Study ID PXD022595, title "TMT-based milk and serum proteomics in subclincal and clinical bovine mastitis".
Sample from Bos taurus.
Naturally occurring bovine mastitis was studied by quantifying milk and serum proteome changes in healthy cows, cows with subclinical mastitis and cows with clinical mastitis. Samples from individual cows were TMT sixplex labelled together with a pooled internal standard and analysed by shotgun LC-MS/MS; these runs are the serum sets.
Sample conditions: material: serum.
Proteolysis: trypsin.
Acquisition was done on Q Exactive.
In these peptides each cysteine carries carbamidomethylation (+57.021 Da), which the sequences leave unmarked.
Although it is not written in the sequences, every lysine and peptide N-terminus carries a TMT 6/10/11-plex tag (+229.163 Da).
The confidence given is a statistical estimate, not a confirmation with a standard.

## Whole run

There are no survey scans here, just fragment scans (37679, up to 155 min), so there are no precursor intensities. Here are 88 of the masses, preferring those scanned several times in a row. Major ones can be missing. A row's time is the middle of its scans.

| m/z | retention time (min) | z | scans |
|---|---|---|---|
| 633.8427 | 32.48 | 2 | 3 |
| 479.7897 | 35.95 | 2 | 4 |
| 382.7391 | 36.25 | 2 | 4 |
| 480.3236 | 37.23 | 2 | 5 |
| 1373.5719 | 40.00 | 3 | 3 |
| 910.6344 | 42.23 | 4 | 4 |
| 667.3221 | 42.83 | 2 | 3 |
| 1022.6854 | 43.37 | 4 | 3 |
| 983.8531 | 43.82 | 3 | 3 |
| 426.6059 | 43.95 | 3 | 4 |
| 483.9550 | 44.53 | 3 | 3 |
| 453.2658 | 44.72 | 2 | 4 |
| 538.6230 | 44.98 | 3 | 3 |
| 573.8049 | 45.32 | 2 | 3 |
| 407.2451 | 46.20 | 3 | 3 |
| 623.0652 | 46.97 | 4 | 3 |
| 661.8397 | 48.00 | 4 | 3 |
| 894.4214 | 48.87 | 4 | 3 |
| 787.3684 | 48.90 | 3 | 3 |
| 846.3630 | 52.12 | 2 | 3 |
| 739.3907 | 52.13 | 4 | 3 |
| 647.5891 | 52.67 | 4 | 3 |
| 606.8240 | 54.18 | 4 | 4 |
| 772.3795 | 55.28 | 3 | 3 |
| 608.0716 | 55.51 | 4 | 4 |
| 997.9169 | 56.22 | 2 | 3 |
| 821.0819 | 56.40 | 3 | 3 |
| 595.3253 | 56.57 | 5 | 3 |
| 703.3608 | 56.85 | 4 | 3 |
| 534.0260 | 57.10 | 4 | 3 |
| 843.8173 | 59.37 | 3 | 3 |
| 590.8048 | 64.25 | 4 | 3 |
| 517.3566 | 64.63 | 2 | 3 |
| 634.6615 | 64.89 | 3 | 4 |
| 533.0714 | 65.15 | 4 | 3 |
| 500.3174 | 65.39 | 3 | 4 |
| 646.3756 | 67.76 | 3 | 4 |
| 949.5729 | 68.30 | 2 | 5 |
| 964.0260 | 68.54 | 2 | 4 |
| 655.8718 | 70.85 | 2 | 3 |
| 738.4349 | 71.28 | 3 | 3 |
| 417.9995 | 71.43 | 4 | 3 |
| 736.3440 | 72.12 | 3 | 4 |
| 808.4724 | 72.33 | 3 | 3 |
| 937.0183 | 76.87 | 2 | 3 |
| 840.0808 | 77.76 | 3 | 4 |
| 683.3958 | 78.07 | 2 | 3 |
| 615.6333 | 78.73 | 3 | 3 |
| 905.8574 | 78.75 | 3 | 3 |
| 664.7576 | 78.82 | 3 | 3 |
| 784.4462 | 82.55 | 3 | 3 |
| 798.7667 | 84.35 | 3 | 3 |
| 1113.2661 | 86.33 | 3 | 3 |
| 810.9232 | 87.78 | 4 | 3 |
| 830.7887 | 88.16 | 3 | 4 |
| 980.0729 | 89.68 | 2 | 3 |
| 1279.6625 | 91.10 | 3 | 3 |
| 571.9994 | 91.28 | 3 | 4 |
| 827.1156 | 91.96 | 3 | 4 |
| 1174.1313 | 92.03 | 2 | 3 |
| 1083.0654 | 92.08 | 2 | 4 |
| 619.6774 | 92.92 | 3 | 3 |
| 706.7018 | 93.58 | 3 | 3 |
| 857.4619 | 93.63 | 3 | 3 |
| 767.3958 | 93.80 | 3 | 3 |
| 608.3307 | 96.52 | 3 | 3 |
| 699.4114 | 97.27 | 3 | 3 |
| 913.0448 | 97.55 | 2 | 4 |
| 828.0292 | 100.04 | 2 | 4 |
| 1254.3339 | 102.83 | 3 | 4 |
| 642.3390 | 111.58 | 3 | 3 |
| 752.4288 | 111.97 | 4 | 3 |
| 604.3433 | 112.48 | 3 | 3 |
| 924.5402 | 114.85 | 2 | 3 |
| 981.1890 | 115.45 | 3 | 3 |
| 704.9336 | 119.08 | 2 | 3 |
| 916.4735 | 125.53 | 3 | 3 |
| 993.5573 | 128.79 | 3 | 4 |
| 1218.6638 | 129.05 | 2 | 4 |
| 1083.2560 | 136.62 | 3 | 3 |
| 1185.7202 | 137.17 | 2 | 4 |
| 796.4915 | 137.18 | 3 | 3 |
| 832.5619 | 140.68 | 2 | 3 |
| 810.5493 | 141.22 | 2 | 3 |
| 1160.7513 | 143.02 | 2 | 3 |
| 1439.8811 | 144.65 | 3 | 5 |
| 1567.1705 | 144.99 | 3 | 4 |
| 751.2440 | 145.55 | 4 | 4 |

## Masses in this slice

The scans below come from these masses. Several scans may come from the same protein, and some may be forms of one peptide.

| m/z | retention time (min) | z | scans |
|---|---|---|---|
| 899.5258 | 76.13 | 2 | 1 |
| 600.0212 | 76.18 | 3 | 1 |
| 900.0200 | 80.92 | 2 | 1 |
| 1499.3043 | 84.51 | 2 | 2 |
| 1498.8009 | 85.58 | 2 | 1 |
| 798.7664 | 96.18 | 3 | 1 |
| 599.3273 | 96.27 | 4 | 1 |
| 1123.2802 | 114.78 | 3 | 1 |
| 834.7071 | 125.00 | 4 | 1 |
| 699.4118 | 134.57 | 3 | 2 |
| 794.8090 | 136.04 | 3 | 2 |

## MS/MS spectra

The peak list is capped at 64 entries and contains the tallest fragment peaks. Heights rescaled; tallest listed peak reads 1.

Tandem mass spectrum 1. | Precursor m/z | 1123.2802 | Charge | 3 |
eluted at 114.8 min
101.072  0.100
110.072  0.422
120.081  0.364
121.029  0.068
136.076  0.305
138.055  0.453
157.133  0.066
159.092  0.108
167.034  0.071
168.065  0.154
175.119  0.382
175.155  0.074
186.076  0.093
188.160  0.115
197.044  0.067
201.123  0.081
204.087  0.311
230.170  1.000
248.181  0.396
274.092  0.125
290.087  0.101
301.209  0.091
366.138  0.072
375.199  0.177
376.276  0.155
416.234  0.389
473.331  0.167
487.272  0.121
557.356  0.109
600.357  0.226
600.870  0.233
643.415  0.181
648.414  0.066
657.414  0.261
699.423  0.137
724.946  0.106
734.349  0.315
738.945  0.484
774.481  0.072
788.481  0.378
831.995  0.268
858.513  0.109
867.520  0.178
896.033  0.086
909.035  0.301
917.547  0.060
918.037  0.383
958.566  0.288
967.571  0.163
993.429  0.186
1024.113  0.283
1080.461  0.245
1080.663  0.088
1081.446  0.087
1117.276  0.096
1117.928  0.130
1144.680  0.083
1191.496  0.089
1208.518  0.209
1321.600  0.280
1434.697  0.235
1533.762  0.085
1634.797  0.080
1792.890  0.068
Explained peaks:
mz,ion
175.119,y1
375.199,y3
734.349,y6
993.429,y9
1080.461,y10
1208.518,y11
1321.600,y12
1434.697,y13
1533.762,y14
1634.797,y15
1792.890,y17
301.209,b1
416.234,b2
487.272,b3
600.357,b4
699.423,b5
557.356,b7^2
600.870,b8^2
657.414,b9^2
738.945,b10^2
788.481,b11^2
831.995,b12^2
867.520,b13^2
918.037,b14^2
967.571,b15^2
1024.113,b16^2
1080.663,b17^2
1144.680,b18^2
1191.496,y11-NH3
648.414,b9-H2O^2
858.513,b13-H2O^2
909.035,b14-H2O^2
958.566,b15-H2O^2
1117.276,precursor-H2O^3
201.123,internal SI
101.072,imm(Q)
136.076,imm(Y)
230.170,intact tag
Peptide call: ADALVGKSIYVSATVILQSGSDMVEAER - 0.99
Source protein: Complement C3 (C3, Q2UVX4)

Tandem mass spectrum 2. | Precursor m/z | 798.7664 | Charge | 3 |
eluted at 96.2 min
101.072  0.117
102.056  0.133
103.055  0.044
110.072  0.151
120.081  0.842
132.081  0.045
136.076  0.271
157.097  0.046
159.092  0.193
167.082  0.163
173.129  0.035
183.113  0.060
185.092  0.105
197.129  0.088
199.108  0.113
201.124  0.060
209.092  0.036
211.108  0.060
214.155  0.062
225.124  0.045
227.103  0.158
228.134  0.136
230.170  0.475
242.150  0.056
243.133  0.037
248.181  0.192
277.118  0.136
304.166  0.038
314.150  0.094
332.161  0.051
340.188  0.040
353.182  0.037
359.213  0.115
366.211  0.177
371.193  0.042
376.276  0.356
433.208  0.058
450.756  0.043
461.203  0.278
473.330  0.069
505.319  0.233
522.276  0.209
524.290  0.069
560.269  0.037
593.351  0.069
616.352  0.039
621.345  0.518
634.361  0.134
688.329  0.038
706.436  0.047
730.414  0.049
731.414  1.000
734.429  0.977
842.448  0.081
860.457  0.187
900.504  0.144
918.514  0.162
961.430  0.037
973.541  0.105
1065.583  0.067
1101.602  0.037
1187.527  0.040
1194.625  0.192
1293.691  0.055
Explained peaks:
mz,ion
376.276,y1
505.319,y2
634.361,y3
731.414,y4
366.211,y4^2
860.457,y5
973.541,y6
1101.602,y7
359.213,b1
522.276,b2
621.345,b3
734.429,b4
918.514,b6
1065.583,b7
1194.625,b8
1293.691,b9
616.352,y3-H2O
842.448,y5-H2O
900.504,b6-H2O
593.351,a3
706.436,a4
157.097,internal PS-CO
167.082,internal PS-H2O
185.092,internal PS
199.108,internal EP-CO
209.092,internal EP-H2O
214.155,internal QL-CO
225.124,internal LE-H2O
227.103,internal EP
228.134,internal VQ
242.150,internal QL
243.133,internal LE
277.118,internal FE
314.150,internal PSF-H2O
332.161,internal PSF
340.188,internal LEP
353.182,internal QLE-H2O
371.193,internal QLE
461.203,internal PSFE
560.269,internal PSFEV
688.329,internal PSFEVQ
101.072,imm(Q)
102.056,imm(E)
120.081,imm(F)
136.076,imm(Y)
230.170,intact tag
Peptide call: EYVLPSFEVQLEPEEK - 0.99
Source protein: Complement C3 (C3, Q2UVX4)

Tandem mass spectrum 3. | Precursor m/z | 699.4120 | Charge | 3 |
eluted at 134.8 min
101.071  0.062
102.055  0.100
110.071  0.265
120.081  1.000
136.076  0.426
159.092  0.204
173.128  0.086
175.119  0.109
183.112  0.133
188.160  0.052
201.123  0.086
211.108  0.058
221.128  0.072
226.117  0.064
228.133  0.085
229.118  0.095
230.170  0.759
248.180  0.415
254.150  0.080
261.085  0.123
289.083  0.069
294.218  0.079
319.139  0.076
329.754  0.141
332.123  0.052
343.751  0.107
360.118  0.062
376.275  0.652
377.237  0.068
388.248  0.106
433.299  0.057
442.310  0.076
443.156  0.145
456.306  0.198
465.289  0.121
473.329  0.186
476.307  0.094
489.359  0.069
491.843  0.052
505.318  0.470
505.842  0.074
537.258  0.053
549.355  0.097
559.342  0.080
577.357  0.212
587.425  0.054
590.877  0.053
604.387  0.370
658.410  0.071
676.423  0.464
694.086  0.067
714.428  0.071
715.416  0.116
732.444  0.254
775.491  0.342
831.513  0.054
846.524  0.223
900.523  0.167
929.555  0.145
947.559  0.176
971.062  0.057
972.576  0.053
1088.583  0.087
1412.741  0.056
Explained peaks:
mz,ion
376.275,y1
505.318,y2
604.387,y3
732.444,y4
831.513,y5
377.237,b1
476.307,b2
577.357,b3
676.423,b4
775.491,b5
846.524,b6
714.428,y4-H2O
715.416,y4-NH3
559.342,b3-H2O
658.410,b4-H2O
549.355,a3
173.128,internal VT-CO
183.112,internal VT-H2O
201.123,internal VT
211.108,internal VE-H2O
228.133,internal VQ
229.118,internal VE
319.139,internal FGN
101.071,imm(Q)
102.055,imm(E)
120.081,imm(F)
230.170,intact tag
Peptide call: FVTVVATFGNVQVEK - 0.99
Source protein: Complement C3 (C3, Q2UVX4)

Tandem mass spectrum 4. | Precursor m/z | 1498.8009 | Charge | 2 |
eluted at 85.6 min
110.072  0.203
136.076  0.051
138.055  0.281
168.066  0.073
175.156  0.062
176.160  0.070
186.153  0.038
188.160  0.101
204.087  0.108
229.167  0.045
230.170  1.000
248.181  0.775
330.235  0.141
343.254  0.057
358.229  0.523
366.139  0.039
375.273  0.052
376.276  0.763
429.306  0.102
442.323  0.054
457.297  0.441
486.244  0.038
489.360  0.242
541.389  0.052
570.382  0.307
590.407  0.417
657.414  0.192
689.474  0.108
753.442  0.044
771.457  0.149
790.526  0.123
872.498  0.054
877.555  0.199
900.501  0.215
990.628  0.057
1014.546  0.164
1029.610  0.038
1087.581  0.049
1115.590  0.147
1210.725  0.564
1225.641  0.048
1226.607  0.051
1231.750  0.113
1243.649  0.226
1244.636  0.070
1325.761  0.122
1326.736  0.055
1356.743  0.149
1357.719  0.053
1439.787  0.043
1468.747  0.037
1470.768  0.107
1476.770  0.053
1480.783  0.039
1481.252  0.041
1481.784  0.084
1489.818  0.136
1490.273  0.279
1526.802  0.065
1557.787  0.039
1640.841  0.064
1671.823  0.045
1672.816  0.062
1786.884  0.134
Explained peaks:
mz,ion
376.276,y1
489.360,y2
590.407,y3
689.474,y4
790.526,y5
877.555,y6
990.628,y7
1210.725,y9
1325.761,y10
1439.787,y11
358.229,b1
457.297,b2
570.382,b3
657.414,b4
771.457,b5
900.501,b6
1014.546,b7
1115.590,b8
1243.649,b9
1356.743,b10
1470.768,b11
1557.787,b12
1786.884,b14
753.442,b5-H2O
1225.641,b9-H2O
1226.607,b9-NH3
330.235,a1
429.306,a2
1489.818,precursor-H2O^2
1490.273,precursor-NH3^2
136.076,imm(Y)
230.170,intact tag
Peptide call: QVLSNENTQLNSNN(+0.98)GYLSTVTIK - 0.99
Source protein: Complement C3 (C3, Q2UVX4)

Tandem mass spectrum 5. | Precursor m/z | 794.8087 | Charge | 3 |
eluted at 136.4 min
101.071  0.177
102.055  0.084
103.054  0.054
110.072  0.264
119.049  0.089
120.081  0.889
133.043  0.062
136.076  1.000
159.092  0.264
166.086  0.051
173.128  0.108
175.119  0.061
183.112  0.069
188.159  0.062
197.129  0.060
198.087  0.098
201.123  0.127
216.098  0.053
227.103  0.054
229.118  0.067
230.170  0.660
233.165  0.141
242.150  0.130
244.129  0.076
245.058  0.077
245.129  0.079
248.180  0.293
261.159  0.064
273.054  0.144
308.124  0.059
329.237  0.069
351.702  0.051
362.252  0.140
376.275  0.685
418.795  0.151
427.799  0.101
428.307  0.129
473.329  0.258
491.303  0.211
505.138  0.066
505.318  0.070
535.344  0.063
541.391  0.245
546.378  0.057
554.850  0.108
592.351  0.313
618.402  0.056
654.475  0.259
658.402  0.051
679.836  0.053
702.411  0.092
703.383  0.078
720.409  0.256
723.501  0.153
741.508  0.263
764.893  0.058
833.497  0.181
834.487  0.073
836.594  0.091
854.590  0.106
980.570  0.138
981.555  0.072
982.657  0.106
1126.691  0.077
Explained peaks:
mz,ion
376.275,y1
491.303,y2
592.351,y3
720.409,y4
833.497,y5
980.570,y6
329.237,b1
428.307,b2
541.391,b3
654.475,b4
741.508,b5
854.590,b6
982.657,b7
703.383,y4-NH3
351.702,y4-H2O^2
723.501,b5-H2O
173.128,internal IS-CO
183.112,internal IS-H2O
198.087,internal QS-H2O
201.123,internal IS
216.098,internal QS
233.165,internal LF-CO
242.150,internal LQ
261.159,internal LF
308.124,internal SGY
101.071,imm(Q)
120.081,imm(F)
136.076,imm(Y)
230.170,intact tag
Peptide call: VVLISLQSGYLFIQTDK - 0.99
Source protein: Complement C3 (C3, Q2UVX4)

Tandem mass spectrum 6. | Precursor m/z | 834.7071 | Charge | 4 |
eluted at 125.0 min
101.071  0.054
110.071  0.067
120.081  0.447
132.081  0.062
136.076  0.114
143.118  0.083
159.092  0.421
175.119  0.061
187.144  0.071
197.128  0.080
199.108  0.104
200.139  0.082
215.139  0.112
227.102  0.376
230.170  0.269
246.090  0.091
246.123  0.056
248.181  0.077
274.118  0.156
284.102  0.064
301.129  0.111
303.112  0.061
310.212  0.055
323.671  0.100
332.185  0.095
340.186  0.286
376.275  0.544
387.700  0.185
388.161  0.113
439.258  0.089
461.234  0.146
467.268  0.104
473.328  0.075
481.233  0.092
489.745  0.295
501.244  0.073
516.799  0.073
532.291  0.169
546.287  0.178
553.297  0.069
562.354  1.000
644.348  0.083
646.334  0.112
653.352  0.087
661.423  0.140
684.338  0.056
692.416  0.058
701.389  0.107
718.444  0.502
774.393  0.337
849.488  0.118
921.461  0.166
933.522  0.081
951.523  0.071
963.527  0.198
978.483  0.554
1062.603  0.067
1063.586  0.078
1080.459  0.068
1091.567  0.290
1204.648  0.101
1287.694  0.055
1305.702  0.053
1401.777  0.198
Explained peaks:
mz,ion
376.275,y1
562.354,y2
661.423,y3
718.444,y4
849.488,y5
963.527,y6
1062.603,y7
1401.777,y10
701.389,y10^2
532.291,b3
646.334,b4
774.393,b5
921.461,b6
978.483,b7
1091.567,b8
1204.648,b9
1305.702,b10
644.348,y9-NH3^2
1287.694,b10-H2O
187.144,internal LT-CO
197.128,internal LT-H2O
199.108,internal PE-CO
215.139,internal LT
227.102,internal PE
246.090,internal NM
303.112,internal NMG
340.186,internal IPE
439.258,internal PELV
553.297,internal PELVN
684.338,internal PELVNM
101.071,imm(Q)
120.081,imm(F)
159.092,imm(W)
230.170,intact tag
Peptide call: SSQNQFGILTLSW(+15.99)NIPELVNMGVWK - 0.90
Source protein: Complement C3 (C3, Q2UVX4)

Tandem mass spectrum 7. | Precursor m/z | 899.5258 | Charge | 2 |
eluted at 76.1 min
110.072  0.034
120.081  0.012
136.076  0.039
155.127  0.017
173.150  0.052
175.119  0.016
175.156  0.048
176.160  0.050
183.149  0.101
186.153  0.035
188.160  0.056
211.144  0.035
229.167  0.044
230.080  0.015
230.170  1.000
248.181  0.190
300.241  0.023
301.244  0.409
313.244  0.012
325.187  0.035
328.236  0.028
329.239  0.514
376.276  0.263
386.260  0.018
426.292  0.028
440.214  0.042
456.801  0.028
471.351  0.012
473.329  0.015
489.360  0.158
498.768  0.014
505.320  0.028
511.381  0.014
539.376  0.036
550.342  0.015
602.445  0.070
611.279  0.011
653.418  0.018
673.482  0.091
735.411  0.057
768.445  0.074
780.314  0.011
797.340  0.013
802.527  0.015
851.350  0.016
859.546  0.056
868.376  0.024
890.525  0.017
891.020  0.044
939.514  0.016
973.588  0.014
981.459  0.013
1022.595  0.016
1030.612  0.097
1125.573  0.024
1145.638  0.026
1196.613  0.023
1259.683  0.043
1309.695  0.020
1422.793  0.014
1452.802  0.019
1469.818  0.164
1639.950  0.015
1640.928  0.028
Explained peaks:
mz,ion
376.276,y1
489.360,y2
602.445,y3
673.482,y4
802.527,y5
859.546,y6
973.588,y7
1030.612,y8
1145.638,y9
1259.683,y10
1469.818,y12
735.411,y12^2
329.239,b1
426.292,b2
539.376,b3
653.418,b4
768.445,b5
939.514,b7
1125.573,b9
1196.613,b10
1309.695,b11
1422.793,b12
471.351,y2-H2O
1452.802,y12-NH3
301.244,a1
511.381,a3
890.525,precursor-H2O^2
891.020,precursor-NH3^2
183.149,internal PI-CO
211.144,internal PI
230.080,internal ND
325.187,internal PIN
440.214,internal PIND
611.279,internal PINDGN
230.170,intact tag
Peptide call: VPINDGNGEAILK - 0.99
Source protein: Complement C3 (C3, Q2UVX4)

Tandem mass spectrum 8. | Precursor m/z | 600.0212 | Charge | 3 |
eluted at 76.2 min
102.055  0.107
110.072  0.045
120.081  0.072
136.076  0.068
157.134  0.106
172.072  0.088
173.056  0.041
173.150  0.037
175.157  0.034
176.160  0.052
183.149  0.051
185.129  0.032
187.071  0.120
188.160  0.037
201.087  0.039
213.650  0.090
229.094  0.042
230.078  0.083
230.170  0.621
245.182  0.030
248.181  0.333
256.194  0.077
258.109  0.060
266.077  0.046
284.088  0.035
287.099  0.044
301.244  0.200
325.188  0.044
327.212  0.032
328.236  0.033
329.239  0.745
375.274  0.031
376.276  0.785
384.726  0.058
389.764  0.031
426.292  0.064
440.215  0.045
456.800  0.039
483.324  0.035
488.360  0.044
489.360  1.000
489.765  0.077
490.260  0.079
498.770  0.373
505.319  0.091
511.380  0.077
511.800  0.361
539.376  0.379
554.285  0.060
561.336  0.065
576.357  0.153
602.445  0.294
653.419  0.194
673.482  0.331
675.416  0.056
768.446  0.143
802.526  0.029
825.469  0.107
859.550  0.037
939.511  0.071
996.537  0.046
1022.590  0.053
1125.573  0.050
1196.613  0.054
The same neutral mass as scan 7, at another charge and at about the same time. The peaks in common include that scan's b9, b10, y1, y2, y3, y4, y5 and y6.
Explained peaks:
mz,ion
376.276,y1
489.360,y2
245.182,y2^2
602.445,y3
673.482,y4
802.526,y5
859.550,y6
329.239,b1
426.292,b2
539.376,b3
653.419,b4
768.446,b5
825.469,b6
939.511,b7
996.537,b8
1125.573,b9
1196.613,b10
301.244,a1
511.380,a3
157.134,internal AI-CO
172.072,internal GN
173.056,internal DG
185.129,internal AI
187.071,internal GE
201.087,internal EA
229.094,internal GNG
230.078,internal ND
258.109,internal GEA
287.099,internal NDG
325.188,internal PIN
440.215,internal PIND
102.055,imm(E)
230.170,intact tag
Peptide call: VPINDGNGEAILK - 0.99
Source protein: Complement C3 (C3, Q2UVX4)

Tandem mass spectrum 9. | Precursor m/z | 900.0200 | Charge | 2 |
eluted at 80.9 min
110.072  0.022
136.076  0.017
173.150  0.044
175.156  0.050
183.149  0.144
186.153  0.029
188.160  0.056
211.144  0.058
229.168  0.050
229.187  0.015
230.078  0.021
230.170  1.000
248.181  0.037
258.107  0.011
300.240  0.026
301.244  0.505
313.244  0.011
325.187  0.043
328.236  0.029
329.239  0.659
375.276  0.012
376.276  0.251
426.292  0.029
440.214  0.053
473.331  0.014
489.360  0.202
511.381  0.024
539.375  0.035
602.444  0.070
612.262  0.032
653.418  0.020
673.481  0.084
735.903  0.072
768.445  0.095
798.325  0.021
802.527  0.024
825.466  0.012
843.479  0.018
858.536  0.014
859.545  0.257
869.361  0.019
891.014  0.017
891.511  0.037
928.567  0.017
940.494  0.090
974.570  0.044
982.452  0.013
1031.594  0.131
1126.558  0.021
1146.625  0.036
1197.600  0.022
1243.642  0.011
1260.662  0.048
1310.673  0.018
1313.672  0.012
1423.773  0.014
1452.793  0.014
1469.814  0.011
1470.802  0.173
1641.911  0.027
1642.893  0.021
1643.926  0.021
Compared with scan 8, the neutral mass is about 0.98 Da heavier. Shared peaks include that scan's b5, b6, y1, y2, y3, y4, y5 and y6. Shifted by that mass: scan 8's b7 to 940.494, b9 to 1126.558, b10 to 1197.600.
Explained peaks:
mz,ion
376.276,y1
489.360,y2
602.444,y3
673.481,y4
802.527,y5
859.545,y6
974.570,y7
1031.594,y8
1146.625,y9
1260.662,y10
1470.802,y12
735.903,y12^2
329.239,b1
426.292,b2
539.375,b3
653.418,b4
768.445,b5
825.466,b6
940.494,b7
1126.558,b9
1197.600,b10
1310.673,b11
1423.773,b12
1243.642,y10-NH3
1452.793,y12-H2O
301.244,a1
511.381,a3
891.014,precursor-H2O^2
891.511,precursor-NH3^2
183.149,internal PI-CO
211.144,internal PI
230.078,internal ND
258.107,internal GEA
325.187,internal PIN
440.214,internal PIND
612.262,internal PINDGN(+0.98)
230.170,intact tag
Peptide call: VPINDGN(+0.98)GEAILK - 0.99
Source protein: Complement C3 (C3, Q2UVX4)

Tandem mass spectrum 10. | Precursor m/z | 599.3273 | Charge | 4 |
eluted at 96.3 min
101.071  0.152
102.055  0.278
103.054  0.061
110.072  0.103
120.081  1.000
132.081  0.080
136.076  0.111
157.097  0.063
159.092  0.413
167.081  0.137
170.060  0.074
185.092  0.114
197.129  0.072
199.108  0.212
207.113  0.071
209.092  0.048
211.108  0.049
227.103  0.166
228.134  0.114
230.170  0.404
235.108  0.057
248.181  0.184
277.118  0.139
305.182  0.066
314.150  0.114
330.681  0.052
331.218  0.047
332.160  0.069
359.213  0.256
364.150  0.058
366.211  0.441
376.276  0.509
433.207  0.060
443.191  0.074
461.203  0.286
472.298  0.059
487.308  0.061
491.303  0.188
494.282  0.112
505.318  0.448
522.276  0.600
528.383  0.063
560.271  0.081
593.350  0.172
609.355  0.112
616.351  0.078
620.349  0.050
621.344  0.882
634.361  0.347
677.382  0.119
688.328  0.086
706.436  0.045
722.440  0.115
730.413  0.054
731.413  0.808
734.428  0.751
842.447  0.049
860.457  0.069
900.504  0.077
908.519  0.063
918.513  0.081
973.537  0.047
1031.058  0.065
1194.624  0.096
Same neutral mass as scan 2, in a different charge state and at about the same time. Shared peaks include scan 2's b8, y1, y2, y3, y4, y4^2, y5 and y6.
Explained peaks:
mz,ion
376.276,y1
505.318,y2
634.361,y3
731.413,y4
366.211,y4^2
860.457,y5
973.537,y6
359.213,b1
522.276,b2
621.344,b3
734.428,b4
918.513,b6
1194.624,b8
487.308,y2-H2O
616.351,y3-H2O
842.447,y5-H2O
900.504,b6-H2O
331.218,a1
494.282,a2
593.350,a3
706.436,a4
157.097,internal PS-CO
167.081,internal PS-H2O
185.092,internal PS
199.108,internal EP-CO
207.113,internal SF-CO
209.092,internal EP-H2O
227.103,internal EP
228.134,internal VQ
235.108,internal SF
277.118,internal FE
314.150,internal PSF-H2O
332.160,internal PSF
364.150,internal SFE
461.203,internal PSFE
560.271,internal PSFEV
688.328,internal PSFEVQ
101.071,imm(Q)
102.055,imm(E)
120.081,imm(F)
136.076,imm(Y)
230.170,intact tag
Peptide call: EYVLPSFEVQLEPEEK - 0.99
Source protein: Complement C3 (C3, Q2UVX4)

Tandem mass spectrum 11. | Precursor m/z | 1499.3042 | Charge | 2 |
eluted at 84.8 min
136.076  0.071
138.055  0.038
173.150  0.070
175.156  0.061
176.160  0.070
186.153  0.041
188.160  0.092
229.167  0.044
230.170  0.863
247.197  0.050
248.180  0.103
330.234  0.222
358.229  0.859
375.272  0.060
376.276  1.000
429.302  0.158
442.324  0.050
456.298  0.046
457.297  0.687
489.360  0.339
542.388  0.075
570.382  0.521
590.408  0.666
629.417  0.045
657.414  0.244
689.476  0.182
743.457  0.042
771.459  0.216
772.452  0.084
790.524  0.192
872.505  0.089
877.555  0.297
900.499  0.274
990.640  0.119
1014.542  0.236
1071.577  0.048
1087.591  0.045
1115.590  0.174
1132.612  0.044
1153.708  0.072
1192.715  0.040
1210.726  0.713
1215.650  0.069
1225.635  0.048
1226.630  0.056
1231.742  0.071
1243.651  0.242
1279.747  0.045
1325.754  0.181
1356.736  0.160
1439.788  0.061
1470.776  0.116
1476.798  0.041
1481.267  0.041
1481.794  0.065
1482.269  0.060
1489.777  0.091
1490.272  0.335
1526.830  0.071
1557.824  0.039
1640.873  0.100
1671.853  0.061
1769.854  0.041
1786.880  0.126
Explained peaks:
mz,ion
376.276,y1
489.360,y2
590.408,y3
689.476,y4
790.524,y5
877.555,y6
990.640,y7
1153.708,y8
1210.726,y9
1325.754,y10
1439.788,y11
1526.830,y12
1640.873,y13
358.229,b1
457.297,b2
570.382,b3
657.414,b4
771.459,b5
900.499,b6
1014.542,b7
1115.590,b8
1243.651,b9
1356.736,b10
1470.776,b11
1671.853,b13
1786.880,b14
1192.715,y9-H2O
1225.635,b9-H2O
1226.630,b9-NH3
1769.854,b14-NH3
330.234,a1
429.302,a2
542.388,a3
629.417,a4
743.457,a5
872.505,a6
1087.591,a8
1215.650,a9
136.076,imm(Y)
230.170,intact tag
Peptide call: QVLSNENTQLNSNN(+0.98)GYLSTVTIK at M+1 - 0.90
Source protein: Complement C3 (C3, Q2UVX4)

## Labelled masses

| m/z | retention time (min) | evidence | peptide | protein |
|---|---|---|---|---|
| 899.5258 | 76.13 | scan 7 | VPINDGNGEAILK | C3 |
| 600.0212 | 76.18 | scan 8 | VPINDGNGEAILK | C3 |
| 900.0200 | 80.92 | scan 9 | VPINDGN(+0.98)GEAILK | C3 |
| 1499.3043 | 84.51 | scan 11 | QVLSNENTQLNSNN(+0.98)GYLSTVTIK at M+1 | C3 |
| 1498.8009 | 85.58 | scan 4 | QVLSNENTQLNSNN(+0.98)GYLSTVTIK | C3 |
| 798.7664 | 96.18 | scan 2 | EYVLPSFEVQLEPEEK | C3 |
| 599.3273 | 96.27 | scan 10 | EYVLPSFEVQLEPEEK | C3 |
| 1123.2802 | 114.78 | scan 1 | ADALVGKSIYVSATVILQSGSDMVEAER | C3 |
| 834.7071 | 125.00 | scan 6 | SSQNQFGILTLSW(+15.99)NIPELVNMGVWK | C3 |
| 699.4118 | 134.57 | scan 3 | FVTVVATFGNVQVEK | C3 |
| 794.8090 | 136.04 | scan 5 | VVLISLQSGYLFIQTDK | C3 |

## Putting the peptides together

- Scans 1, 2, 3, 4, 5, 6, 7, 8, 9, 10 and 11: 7 peptides of Complement C3 (C3, Q2UVX4). These scans cover residues 67-89, 104-135, 180-204, 225-240, 290-302 and 315-342 of its 1661 residues.